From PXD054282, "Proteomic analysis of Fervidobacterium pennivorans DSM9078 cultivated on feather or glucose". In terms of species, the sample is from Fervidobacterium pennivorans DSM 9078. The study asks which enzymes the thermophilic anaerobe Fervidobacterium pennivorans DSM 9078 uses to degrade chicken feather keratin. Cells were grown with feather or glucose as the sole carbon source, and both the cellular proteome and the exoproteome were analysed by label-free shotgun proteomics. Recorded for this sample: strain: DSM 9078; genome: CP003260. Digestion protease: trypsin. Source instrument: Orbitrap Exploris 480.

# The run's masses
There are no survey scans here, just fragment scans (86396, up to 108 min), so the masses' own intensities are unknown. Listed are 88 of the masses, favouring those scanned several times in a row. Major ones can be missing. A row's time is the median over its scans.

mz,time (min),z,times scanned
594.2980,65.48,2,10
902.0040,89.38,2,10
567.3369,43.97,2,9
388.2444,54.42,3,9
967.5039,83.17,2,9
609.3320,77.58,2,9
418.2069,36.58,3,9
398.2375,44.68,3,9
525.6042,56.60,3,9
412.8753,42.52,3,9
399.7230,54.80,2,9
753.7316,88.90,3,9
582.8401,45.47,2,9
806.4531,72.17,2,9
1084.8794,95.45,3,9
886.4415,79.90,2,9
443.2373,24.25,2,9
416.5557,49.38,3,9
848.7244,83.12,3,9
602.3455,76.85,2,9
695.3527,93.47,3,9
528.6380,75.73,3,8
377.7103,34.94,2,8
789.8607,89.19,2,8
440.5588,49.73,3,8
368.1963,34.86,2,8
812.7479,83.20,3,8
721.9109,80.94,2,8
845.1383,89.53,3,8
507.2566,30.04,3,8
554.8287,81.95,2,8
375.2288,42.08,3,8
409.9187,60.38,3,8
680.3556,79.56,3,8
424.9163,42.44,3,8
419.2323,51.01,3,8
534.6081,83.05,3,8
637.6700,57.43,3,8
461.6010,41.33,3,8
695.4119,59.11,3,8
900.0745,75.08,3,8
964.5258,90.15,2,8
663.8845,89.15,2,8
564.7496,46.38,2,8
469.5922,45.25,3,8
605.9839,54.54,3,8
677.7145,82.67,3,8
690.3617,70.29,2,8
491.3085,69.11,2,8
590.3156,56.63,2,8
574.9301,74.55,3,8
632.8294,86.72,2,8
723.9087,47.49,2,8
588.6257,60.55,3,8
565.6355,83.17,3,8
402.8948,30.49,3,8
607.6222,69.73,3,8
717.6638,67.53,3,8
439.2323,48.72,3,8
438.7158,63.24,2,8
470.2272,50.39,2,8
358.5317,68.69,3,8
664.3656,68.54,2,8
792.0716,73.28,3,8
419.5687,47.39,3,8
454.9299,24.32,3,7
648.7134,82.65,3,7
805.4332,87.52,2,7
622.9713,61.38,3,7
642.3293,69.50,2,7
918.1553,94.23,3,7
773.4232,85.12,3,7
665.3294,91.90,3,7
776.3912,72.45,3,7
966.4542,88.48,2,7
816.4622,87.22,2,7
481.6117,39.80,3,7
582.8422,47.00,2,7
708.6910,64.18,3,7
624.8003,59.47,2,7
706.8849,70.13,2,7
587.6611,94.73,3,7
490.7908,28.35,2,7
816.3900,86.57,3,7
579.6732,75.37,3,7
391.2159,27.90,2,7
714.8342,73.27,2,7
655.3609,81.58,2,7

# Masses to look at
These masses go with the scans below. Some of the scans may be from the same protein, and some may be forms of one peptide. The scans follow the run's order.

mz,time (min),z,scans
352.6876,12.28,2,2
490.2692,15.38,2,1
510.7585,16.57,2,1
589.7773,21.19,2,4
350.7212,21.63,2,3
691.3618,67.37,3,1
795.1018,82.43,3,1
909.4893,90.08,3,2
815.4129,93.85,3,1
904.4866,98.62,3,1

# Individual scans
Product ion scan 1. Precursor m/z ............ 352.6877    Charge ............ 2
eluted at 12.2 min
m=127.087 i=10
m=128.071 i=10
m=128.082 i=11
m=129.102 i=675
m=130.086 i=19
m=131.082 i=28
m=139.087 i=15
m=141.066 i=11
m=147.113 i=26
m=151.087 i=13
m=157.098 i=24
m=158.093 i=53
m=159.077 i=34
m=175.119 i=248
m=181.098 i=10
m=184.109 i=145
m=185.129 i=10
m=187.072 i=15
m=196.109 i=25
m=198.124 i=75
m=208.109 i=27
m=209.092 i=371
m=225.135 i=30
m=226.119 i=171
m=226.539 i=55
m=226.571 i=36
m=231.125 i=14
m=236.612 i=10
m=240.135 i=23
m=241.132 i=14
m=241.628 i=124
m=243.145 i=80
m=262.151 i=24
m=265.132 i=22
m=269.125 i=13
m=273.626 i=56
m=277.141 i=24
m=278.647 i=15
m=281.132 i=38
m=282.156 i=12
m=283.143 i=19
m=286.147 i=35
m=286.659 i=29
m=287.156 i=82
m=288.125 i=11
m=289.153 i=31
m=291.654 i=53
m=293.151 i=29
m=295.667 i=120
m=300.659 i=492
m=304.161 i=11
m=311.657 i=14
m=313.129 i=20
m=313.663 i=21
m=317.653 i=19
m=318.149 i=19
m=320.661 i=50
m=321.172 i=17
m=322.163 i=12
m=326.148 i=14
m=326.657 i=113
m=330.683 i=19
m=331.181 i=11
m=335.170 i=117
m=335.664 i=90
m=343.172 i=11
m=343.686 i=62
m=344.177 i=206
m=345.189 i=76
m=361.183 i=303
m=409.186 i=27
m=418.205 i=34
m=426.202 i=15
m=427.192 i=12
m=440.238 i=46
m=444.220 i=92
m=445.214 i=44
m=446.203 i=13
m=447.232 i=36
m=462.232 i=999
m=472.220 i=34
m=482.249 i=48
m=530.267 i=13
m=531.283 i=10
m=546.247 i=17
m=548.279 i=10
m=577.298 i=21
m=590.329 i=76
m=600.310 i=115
Leading candidate: unknown

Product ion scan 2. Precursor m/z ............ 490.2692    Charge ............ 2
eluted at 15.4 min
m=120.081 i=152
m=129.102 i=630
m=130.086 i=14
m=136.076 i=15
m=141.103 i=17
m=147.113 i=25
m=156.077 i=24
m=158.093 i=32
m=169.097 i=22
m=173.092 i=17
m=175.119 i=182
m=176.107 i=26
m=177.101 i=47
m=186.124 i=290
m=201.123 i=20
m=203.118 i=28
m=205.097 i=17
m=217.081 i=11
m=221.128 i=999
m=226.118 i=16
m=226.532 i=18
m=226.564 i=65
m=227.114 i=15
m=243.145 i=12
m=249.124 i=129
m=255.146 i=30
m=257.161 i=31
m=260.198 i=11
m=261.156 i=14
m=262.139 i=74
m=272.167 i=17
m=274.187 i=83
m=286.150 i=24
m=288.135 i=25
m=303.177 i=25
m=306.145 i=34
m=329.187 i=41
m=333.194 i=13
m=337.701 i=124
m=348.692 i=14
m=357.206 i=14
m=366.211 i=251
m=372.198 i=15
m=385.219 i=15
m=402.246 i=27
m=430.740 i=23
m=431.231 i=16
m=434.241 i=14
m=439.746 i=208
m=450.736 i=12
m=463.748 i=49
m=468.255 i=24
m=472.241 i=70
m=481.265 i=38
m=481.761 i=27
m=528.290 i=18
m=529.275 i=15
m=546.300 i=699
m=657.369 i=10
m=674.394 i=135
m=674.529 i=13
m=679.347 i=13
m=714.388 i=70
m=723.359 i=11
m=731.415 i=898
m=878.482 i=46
Leading candidate: TFGKGSVQR
Estimated confidence: almost certain
Alternatives: none
From: C-terminal processing peptidase (Ferpe_1946, H9UEQ2)
Fragment matches: 175.119: y1 | 303.177: y2 | 402.246: y3 | 546.300: y5 | 674.394: y6 | 337.701: y6(2+) | 731.415: y7 | 366.211: y7(2+) | 878.482: y8 | 439.746: y8(2+) | 249.124: b2 | 306.145: b3 | 434.241: b4 | 158.093: y1-NH3 | 286.150: y2-NH3 | 385.219: y3-NH3 | 528.290: y5-H2O | 529.275: y5-NH3 | 657.369: y6-NH3 | 329.187: y6-NH3(2+) | 714.388: y7-NH3 | 357.206: y7-H2O(2+) | 430.740: y8-H2O(2+) | 431.231: y8-NH3(2+) | 288.135: b3-H2O | 221.128: a2 | 481.265: precursor-H2O(2+) | 481.761: precursor-NH3(2+) | 177.101: internal FG-CO | 186.124: internal GK | 205.097: internal FG | 243.145: internal GKG | 333.194: internal FGK | 120.081: Imm-F

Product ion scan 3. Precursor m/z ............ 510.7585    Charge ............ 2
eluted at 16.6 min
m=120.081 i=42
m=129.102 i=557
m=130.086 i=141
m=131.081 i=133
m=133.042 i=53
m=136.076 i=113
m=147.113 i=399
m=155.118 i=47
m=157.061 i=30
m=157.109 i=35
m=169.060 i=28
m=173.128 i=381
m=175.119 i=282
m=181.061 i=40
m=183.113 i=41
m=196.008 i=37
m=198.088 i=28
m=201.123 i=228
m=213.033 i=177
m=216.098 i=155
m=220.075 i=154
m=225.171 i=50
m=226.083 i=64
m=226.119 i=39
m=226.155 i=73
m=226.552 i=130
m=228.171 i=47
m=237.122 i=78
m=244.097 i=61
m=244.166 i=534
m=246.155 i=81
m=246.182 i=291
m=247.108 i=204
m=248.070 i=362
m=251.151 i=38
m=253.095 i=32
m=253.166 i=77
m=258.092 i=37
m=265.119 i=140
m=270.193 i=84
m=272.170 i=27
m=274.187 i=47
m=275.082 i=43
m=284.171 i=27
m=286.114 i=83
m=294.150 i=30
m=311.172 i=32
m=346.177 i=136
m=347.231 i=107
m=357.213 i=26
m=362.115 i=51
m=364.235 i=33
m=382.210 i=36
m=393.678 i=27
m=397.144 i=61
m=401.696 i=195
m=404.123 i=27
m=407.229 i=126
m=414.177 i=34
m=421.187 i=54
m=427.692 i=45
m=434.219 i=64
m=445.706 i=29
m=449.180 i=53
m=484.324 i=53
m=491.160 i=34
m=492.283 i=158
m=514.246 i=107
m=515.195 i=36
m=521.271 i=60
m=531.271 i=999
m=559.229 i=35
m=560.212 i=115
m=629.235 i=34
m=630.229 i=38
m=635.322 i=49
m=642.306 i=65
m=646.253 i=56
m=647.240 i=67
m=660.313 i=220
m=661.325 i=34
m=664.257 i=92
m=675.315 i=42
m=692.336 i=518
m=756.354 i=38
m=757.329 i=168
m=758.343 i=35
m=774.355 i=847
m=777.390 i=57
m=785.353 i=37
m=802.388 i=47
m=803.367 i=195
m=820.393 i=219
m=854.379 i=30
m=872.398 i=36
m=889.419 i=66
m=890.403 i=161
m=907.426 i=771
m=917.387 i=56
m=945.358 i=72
Leading candidate: ISQGNNYPK
Estimated confidence: almost certain
Alternatives: none
From: C-terminal processing peptidase (Ferpe_1946, H9UEQ2)
Fragment matches: 147.113: y1 | 244.166: y2 | 407.229: y3 | 521.271: y4 | 692.336: y6 | 820.393: y7 | 907.426: y8 | 201.123: b2 | 129.102: y1-H2O | 130.086: y1-NH3 | 226.155: y2-H2O | 675.315: y6-NH3 | 803.367: y7-NH3 | 889.419: y8-H2O | 890.403: y8-NH3 | 445.706: y8-NH3(2+) | 183.113: b2-H2O | 311.172: b3-H2O | 173.128: a2 | 286.114: internal GNN | 449.180: internal GNNY | 136.076: Imm-Y

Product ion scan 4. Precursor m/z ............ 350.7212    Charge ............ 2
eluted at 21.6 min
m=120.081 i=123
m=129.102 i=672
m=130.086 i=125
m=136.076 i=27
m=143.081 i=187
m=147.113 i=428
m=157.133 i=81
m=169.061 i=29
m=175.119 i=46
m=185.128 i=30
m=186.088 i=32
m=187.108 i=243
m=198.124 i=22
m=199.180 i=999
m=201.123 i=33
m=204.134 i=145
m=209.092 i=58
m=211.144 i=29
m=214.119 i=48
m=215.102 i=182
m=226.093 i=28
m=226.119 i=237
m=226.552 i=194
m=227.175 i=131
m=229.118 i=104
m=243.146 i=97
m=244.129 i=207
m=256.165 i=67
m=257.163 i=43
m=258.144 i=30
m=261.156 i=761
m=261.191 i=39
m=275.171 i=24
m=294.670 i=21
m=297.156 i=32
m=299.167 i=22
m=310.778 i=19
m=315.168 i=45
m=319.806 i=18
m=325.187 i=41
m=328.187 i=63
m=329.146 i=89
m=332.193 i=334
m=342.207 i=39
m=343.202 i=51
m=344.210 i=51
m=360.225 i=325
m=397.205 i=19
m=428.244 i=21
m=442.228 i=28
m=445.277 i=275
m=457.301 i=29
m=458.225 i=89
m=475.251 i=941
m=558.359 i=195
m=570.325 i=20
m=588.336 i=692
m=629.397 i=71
Leading candidate: AALIGQK
Estimated confidence: almost certain
Alternatives: none
From: C-terminal processing peptidase (Ferpe_1946, H9UEQ2)
Fragment matches: 147.113: y1 | 275.171: y2 | 332.193: y3 | 445.277: y4 | 558.359: y5 | 629.397: y6 | 143.081: b2 | 256.165: b3 | 129.102: y1-H2O | 130.086: y1-NH3 | 258.144: y2-NH3 | 315.168: y3-NH3 | 342.207: precursor-NH3(2+)

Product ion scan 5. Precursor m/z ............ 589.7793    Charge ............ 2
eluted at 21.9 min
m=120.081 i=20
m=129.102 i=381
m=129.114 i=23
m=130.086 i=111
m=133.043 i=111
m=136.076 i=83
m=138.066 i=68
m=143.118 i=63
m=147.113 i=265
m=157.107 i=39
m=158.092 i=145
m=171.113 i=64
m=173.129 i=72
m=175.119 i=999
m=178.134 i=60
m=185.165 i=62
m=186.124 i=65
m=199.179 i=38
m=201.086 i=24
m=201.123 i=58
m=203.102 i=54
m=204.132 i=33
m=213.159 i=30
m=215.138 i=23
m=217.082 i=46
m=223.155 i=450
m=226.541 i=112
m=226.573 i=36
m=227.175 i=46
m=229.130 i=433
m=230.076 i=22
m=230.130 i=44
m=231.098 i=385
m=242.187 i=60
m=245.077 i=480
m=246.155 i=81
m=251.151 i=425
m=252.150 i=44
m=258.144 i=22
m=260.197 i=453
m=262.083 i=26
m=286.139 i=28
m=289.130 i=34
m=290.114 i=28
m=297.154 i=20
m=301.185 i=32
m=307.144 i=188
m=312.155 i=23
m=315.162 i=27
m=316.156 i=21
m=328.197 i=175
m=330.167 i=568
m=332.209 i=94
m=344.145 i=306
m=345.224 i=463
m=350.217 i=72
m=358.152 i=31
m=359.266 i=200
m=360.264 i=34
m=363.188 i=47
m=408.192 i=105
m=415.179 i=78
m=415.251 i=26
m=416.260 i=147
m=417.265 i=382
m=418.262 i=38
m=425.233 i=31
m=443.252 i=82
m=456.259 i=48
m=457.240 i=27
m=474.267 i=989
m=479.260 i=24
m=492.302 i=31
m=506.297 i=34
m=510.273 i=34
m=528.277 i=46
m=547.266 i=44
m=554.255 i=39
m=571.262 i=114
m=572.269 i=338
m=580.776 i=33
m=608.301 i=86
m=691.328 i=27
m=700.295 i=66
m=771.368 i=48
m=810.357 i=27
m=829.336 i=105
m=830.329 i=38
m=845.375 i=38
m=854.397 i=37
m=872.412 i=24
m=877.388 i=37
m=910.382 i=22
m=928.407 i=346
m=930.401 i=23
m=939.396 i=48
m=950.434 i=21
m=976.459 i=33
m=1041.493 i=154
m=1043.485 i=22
Leading candidate: HLVEEYTC(cam)K
Estimated confidence: almost certain
Alternatives: none
From: Family 31 glycosyl hydrolase, alpha-glucosidase (Ferpe_1231, H9UCS6)
Fragment matches: 147.113: y1 | 307.144: y2 | 408.192: y3 | 571.262: y4 | 700.295: y5 | 829.336: y6 | 415.179: y6(2+) | 928.407: y7 | 1041.493: y8 | 251.151: b2 | 350.217: b3 | 479.260: b4 | 608.301: b5 | 771.368: b6 | 872.412: b7 | 129.102: y1-H2O | 130.086: y1-NH3 | 289.130: y2-H2O | 290.114: y2-NH3 | 332.209: b3-H2O | 854.397: b7-H2O | 223.155: a2 | 580.776: precursor-H2O(2+) | 133.043: Imm-C(cam) | 136.076: Imm-Y

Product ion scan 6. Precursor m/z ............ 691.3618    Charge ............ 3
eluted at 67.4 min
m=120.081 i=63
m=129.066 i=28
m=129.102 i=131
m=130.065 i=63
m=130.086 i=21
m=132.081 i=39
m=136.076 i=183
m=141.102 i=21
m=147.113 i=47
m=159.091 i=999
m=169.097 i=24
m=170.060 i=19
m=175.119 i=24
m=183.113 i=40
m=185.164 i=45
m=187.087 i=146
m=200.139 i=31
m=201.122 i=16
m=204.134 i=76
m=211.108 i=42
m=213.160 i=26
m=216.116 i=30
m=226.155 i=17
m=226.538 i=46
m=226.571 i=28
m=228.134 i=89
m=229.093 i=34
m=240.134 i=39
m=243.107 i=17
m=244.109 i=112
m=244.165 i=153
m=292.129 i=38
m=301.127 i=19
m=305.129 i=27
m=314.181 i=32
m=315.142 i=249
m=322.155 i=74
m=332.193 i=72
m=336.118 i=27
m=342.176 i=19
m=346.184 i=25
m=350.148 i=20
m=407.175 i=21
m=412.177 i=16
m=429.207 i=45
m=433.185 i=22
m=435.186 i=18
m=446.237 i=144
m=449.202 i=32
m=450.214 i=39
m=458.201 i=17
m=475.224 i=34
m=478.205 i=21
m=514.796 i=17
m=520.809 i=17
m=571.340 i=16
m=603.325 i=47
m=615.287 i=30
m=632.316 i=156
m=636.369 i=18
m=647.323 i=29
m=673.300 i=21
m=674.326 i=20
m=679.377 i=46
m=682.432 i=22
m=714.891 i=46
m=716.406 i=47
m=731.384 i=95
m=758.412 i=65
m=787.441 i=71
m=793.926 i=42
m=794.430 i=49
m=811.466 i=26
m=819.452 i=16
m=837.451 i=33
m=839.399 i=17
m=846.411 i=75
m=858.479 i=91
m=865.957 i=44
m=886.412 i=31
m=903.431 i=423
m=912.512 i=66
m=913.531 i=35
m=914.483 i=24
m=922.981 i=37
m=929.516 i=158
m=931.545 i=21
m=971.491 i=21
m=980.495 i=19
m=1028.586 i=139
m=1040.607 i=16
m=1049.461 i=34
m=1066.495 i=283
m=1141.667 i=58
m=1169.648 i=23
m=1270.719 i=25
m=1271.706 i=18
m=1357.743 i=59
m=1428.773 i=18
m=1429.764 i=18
Leading candidate: INNGSASASEIVAAALKENGR
Estimated confidence: almost certain
Alternatives: none
From: C-terminal processing peptidase (Ferpe_1946, H9UEQ2)
Fragment matches: 175.119: y1 | 346.184: y3 | 475.224: y4 | 603.325: y5 | 716.406: y6 | 787.441: y7 | 858.479: y8 | 929.516: y9 | 1028.586: y10 | 514.796: y10(2+) | 1141.667: y11 | 571.340: y11(2+) | 1270.719: y12 | 1357.743: y13 | 679.377: y13(2+) | 1428.773: y14 | 714.891: y14(2+) | 758.412: y15(2+) | 793.926: y16(2+) | 837.451: y17(2+) | 865.957: y18(2+) | 922.981: y19(2+) | 228.134: b2 | 342.176: b3 | 458.201: y4-NH3 | 971.491: y20-NH3(2+) | 211.108: b2-NH3 | 200.139: a2 | 314.181: a3 | 429.207: internal KENG | 794.430: y16(2+) iso1

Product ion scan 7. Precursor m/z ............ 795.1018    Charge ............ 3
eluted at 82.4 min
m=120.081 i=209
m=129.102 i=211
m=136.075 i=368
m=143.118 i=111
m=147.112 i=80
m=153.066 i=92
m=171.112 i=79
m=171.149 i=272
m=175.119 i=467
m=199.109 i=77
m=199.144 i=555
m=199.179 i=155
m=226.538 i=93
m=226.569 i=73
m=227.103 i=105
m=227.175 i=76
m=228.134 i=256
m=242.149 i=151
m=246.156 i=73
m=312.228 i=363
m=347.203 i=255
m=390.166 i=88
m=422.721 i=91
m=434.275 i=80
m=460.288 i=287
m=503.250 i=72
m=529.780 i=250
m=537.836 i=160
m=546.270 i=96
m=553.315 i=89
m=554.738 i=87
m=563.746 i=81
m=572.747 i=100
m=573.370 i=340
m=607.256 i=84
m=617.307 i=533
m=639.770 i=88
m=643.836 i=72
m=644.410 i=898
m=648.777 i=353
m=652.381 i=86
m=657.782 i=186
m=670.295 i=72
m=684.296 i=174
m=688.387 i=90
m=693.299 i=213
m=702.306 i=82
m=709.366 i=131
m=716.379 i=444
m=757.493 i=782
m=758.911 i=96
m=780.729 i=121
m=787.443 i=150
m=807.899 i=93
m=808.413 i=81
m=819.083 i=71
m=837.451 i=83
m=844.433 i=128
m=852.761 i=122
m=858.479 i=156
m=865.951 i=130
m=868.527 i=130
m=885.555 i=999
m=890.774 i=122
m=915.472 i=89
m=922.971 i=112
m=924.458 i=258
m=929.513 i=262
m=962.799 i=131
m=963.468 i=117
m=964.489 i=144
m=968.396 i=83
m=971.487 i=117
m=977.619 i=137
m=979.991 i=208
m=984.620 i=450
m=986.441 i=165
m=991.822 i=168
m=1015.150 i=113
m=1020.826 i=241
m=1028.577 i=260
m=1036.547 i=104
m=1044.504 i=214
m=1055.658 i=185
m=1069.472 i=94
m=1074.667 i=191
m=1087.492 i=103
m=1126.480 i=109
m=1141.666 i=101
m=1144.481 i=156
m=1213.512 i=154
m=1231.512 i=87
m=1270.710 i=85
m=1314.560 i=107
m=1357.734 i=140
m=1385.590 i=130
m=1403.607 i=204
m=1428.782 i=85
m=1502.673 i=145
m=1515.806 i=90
Against scan 6, this peptide measures about 311.22 Da heavier. Shared peaks include that scan's y10, y11, y12, y13, y14, y17(2+), y18(2+) and y19(2+).
Leading candidate: VVLINNGSASASEIVAAALKENGR
Estimated confidence: almost certain
Alternatives: none
From: C-terminal processing peptidase (Ferpe_1946, H9UEQ2)
Fragment matches: 175.119: y1 | 787.443: y7 | 858.479: y8 | 929.513: y9 | 1028.577: y10 | 1141.666: y11 | 1270.710: y12 | 1357.734: y13 | 1428.782: y14 | 1515.806: y15 | 837.451: y17(2+) | 865.951: y18(2+) | 922.971: y19(2+) | 979.991: y20(2+) | 1036.547: y21(2+) | 199.144: b2 | 312.228: b3 | 971.487: y20-NH3(2+) | 171.149: a2 | 242.149: internal VAA

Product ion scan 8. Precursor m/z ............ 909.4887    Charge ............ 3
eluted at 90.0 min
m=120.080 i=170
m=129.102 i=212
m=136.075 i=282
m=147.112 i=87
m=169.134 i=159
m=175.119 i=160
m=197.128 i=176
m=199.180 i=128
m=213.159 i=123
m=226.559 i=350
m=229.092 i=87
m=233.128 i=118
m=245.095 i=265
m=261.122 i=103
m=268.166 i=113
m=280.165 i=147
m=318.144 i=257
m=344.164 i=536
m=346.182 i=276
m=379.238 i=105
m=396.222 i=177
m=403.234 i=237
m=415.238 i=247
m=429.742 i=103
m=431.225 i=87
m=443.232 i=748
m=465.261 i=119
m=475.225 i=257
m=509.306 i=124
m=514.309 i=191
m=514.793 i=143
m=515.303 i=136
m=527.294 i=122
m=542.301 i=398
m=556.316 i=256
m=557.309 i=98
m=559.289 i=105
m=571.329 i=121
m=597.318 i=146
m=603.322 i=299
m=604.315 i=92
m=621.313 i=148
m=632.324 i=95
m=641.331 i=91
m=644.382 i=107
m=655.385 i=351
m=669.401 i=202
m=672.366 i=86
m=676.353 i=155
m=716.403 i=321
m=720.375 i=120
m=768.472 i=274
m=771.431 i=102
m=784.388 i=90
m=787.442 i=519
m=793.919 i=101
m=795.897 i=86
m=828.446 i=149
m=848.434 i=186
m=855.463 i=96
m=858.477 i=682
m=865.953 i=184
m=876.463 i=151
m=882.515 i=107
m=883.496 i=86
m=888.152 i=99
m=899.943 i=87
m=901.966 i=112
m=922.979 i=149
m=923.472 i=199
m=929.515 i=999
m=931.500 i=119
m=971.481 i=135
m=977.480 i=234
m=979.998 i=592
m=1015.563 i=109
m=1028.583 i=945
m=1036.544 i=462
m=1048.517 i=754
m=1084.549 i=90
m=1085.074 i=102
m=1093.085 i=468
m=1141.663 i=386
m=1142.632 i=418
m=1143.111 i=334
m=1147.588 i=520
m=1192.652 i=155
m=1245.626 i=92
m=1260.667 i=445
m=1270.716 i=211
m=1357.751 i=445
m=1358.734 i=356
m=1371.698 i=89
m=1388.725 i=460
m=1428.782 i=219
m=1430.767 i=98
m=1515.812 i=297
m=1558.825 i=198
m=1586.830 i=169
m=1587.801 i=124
Compared with scan 7, the neutral mass is about 343.16 Da heavier. Recurring here: that scan's y12, y13, y14, y15, y18(2+), y19(2+), y20(2+) and y21(2+). Moved by the same mass: scan 7's b2 to 542.301 (b5 here), b3 to 655.385 (b6 here).
Leading candidate: VPM(ox)VVLINNGSASASEIVAAALKENGR
Estimated confidence: almost certain
Alternatives: none
From: C-terminal processing peptidase (Ferpe_1946, H9UEQ2)
Fragment matches: 175.119: y1 | 346.182: y3 | 475.225: y4 | 603.322: y5 | 716.403: y6 | 787.442: y7 | 858.477: y8 | 429.742: y8(2+) | 929.515: y9 | 465.261: y9(2+) | 1028.583: y10 | 514.793: y10(2+) | 1141.663: y11 | 571.329: y11(2+) | 1270.716: y12 | 1357.751: y13 | 1428.782: y14 | 1515.812: y15 | 1586.830: y16 | 793.919: y16(2+) | 865.953: y18(2+) | 922.979: y19(2+) | 979.998: y20(2+) | 1036.544: y21(2+) | 1093.085: y22(2+) | 876.463: y26(3+) | 197.128: b2 | 344.164: b3 | 443.232: b4 | 542.301: b5 | 655.385: b6 | 768.472: b7 | 882.515: b8 | 828.446: y17-H2O(2+) | 971.481: y20-NH3(2+) | 280.165: b3-CH4SO | 169.134: a2 | 415.238: a4 | 514.309: a5 | 888.152: precursor-CH4SO(3+) | 213.159: internal VL | 229.092: internal NN | 245.095: internal PM(ox) | 556.316: internal PM(ox)VVL | 669.401: internal PM(ox)VVLI
Probable co-eluting peptide: YPGIQLVAEQVANFNR [z=2] - 261.122: b2 | 318.144: b3 | 431.225: b4 | 559.289: b5 | 621.313: y5 | 672.366: b6 | 720.375: y6 | 848.434: y7 | 977.480: y8 | 1048.517: y9 | 1147.588: y10 | 1260.667: y11 | 1388.725: y12 | 1558.825: y14

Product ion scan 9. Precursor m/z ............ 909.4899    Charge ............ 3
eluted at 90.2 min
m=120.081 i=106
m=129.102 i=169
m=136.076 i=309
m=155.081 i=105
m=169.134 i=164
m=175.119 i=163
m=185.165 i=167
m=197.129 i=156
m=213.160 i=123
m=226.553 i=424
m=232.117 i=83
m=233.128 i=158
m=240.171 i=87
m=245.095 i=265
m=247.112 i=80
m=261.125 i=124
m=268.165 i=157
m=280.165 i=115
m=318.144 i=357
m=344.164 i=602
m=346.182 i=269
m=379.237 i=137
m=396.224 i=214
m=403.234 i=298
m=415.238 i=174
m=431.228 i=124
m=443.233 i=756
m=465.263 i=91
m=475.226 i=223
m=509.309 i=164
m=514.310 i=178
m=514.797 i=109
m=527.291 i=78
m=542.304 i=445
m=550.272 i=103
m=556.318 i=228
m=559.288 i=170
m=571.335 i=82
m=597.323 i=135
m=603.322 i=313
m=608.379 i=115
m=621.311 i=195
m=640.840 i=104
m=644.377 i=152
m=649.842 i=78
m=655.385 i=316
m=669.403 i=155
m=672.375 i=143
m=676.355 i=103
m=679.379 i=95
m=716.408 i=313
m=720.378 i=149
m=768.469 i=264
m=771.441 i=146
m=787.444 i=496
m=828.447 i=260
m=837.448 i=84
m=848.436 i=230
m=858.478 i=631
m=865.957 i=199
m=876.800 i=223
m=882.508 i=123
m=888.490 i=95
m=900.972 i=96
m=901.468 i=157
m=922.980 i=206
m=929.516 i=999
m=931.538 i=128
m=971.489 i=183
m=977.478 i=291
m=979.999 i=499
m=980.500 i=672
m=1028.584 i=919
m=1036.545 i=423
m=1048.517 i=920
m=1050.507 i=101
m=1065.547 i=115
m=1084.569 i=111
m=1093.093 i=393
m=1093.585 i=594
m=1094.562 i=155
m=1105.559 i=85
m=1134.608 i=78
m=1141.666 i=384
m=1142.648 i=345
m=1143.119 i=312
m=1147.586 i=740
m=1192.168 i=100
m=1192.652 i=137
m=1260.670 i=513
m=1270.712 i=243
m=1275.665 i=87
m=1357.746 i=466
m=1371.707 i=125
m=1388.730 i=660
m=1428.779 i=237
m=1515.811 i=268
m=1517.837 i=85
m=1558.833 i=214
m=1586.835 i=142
Same precursor as scan 8 and at about the same time. Shared peaks include scan 8's y14, y15, y16, y18(2+), y19(2+), y20(2+), y21(2+) and y22(2+).
Leading candidate: VPM(ox)VVLINNGSASASEIVAAALKENGR
Estimated confidence: almost certain
Alternatives: none
From: C-terminal processing peptidase (Ferpe_1946, H9UEQ2)
Fragment matches: 175.119: y1 | 346.182: y3 | 475.226: y4 | 603.322: y5 | 716.408: y6 | 787.444: y7 | 858.478: y8 | 929.516: y9 | 465.263: y9(2+) | 1028.584: y10 | 514.797: y10(2+) | 1141.666: y11 | 571.335: y11(2+) | 1270.712: y12 | 1357.746: y13 | 679.379: y13(2+) | 1428.779: y14 | 1515.811: y15 | 1586.835: y16 | 837.448: y17(2+) | 865.957: y18(2+) | 922.980: y19(2+) | 979.999: y20(2+) | 1036.545: y21(2+) | 1093.093: y22(2+) | 1192.168: y24(2+) | 197.129: b2 | 344.164: b3 | 443.233: b4 | 542.304: b5 | 655.385: b6 | 768.469: b7 | 882.508: b8 | 828.447: y17-H2O(2+) | 971.489: y20-NH3(2+) | 1084.569: y22-NH3(2+) | 280.165: b3-CH4SO | 379.237: b4-CH4SO | 169.134: a2 | 415.238: a4 | 514.310: a5 | 185.165: internal VL-CO | 213.160: internal VL | 245.095: internal PM(ox) | 247.112: internal M(ox)V | 556.318: internal PM(ox)VVL | 669.403: internal PM(ox)VVLI | 980.500: y20(2+) iso1
Probable co-eluting peptide: YPGIQLVAEQVANFNR [z=2] - 261.125: b2 | 318.144: b3 | 431.228: b4 | 550.272: y4 | 559.288: b5 | 621.311: y5 | 672.375: b6 | 720.378: y6 | 771.441: b7 | 848.436: y7 | 977.478: y8 | 1048.517: y9 | 1147.586: y10 | 1260.670: y11 | 1388.730: y12 | 1558.833: y14

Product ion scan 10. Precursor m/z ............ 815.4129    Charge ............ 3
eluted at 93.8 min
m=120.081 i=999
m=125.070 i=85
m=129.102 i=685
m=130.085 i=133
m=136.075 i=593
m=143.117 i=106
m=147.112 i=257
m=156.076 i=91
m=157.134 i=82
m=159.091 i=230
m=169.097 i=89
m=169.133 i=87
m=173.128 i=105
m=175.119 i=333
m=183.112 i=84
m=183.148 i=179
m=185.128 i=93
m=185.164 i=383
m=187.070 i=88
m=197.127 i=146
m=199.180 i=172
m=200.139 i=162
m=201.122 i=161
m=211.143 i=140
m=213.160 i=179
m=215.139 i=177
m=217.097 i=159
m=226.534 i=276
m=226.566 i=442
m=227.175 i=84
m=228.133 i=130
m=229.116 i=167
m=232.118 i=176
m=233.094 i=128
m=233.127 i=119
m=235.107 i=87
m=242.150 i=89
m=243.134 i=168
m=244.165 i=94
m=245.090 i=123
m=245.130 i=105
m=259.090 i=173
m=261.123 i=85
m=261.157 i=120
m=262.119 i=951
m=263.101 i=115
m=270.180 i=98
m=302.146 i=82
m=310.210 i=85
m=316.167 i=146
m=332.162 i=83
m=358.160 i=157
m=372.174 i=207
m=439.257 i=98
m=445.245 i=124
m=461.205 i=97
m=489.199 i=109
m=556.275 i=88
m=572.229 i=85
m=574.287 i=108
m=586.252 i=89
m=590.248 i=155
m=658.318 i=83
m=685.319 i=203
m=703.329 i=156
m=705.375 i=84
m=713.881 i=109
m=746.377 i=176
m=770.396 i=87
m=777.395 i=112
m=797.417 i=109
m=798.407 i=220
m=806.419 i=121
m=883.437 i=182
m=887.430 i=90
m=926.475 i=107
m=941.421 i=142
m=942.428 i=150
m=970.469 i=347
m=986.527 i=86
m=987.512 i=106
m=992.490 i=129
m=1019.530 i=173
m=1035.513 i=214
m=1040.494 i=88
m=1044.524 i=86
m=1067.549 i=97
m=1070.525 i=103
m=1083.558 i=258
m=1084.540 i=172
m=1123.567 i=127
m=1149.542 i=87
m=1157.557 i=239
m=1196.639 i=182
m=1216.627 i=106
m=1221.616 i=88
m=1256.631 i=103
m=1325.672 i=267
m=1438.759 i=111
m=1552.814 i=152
Leading candidate: FNISMDALNIEILSHSEQLNR
Estimated confidence: almost certain
Alternatives: none
From: Family 31 glycosyl hydrolase, alpha-glucosidase (Ferpe_1231, H9UCS6)
Fragment matches: 175.119: y1 | 746.377: y6 | 883.437: y7 | 970.469: y8 | 1083.558: y9 | 1196.639: y10 | 1325.672: y11 | 1438.759: y12 | 1552.814: y13 | 926.475: y16(2+) | 1035.513: y18(2+) | 262.119: b2 | 245.090: b2-NH3 | 332.162: internal ISM | 120.081: Imm-F

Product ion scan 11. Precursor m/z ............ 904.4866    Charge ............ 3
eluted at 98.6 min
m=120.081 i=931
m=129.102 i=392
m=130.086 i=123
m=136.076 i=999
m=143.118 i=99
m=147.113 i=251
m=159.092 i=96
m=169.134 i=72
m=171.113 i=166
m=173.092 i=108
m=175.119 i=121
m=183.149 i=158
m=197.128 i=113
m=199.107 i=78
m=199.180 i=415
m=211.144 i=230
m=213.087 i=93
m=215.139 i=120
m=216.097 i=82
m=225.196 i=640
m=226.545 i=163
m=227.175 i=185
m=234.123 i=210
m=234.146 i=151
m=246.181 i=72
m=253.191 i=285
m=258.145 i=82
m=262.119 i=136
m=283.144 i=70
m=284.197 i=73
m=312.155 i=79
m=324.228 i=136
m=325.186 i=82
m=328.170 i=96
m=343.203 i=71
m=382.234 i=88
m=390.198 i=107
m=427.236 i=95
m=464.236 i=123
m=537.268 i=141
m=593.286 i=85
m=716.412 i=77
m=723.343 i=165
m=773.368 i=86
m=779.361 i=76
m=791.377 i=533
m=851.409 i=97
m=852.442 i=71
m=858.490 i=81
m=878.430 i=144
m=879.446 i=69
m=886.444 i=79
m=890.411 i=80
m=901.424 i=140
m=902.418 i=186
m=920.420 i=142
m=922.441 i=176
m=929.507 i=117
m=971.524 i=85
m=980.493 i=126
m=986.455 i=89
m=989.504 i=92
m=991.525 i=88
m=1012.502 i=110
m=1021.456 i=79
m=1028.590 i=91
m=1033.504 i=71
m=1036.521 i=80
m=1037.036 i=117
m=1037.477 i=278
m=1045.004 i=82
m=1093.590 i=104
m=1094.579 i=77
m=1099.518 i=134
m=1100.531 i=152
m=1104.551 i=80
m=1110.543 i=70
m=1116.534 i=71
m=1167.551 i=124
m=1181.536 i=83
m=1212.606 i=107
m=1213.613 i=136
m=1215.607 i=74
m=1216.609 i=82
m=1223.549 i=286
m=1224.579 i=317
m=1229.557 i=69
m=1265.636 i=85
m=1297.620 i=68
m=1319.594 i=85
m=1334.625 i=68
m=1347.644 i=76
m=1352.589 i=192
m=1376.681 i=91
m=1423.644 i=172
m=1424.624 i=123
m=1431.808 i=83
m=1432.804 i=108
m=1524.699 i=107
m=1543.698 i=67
Relative to scan 8, this peptide measures about 15.01 Da lighter. Recurring here: scan 8's b2, y1, y6, y8, y9 and y10.
Leading candidate: VPMVVLINN(deam)GSASASEIVAAALKENGR
Estimated confidence: more likely than not
Alternatives: VPMVVLIN(deam)NGSASASEIVAAALKENGR [less likely]
The fragments leave the site open.
From: C-terminal processing peptidase (Ferpe_1946, H9UEQ2)
Fragment matches for the leading candidate: 175.119: y1 | 716.412: y6 | 858.490: y8 | 929.507: y9 | 1028.590: y10 | 980.493: y20(2+) | 1037.036: y21(2+) | 1093.590: y22(2+) | 197.128: b2 | 328.170: b3 | 427.236: b4 | 1265.636: b13-H2O | 169.134: a2

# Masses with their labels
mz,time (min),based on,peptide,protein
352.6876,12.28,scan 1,unknown,-
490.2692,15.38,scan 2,TFGKGSVQR,C-terminal processing peptidase (H9UEQ2)
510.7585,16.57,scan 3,ISQGNNYPK,C-terminal processing peptidase (H9UEQ2)
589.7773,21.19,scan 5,HLVEEYTC(cam)K,"Family 31 glycosyl hydrolase, alpha-glucosidase (H9UCS6)"
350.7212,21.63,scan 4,AALIGQK,C-terminal processing peptidase (H9UEQ2)
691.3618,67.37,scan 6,INNGSASASEIVAAALKENGR,C-terminal processing peptidase (H9UEQ2)
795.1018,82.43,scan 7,VVLINNGSASASEIVAAALKENGR,C-terminal processing peptidase (H9UEQ2)
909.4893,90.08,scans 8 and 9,VPM(ox)VVLINNGSASASEIVAAALKENGR,C-terminal processing peptidase (H9UEQ2)
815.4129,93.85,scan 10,FNISMDALNIEILSHSEQLNR,"Family 31 glycosyl hydrolase, alpha-glucosidase (H9UCS6)"
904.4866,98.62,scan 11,VPMVVLINN(deam)GSASASEIVAAALKENGR (site uncertain),C-terminal processing peptidase (H9UEQ2)

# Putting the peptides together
- Scans 2, 3, 4, 6, 7, 8, 9 and 11: 6 peptides of C-terminal processing peptidase (Ferpe_1946, H9UEQ2). These scans cover residues 276-327 of its 407 residues.
- Scans 5 and 10: 2 peptides of Family 31 glycosyl hydrolase, alpha-glucosidase (Ferpe_1231, H9UCS6). These scans cover residues 84-104 and 569-577 of its 673 residues.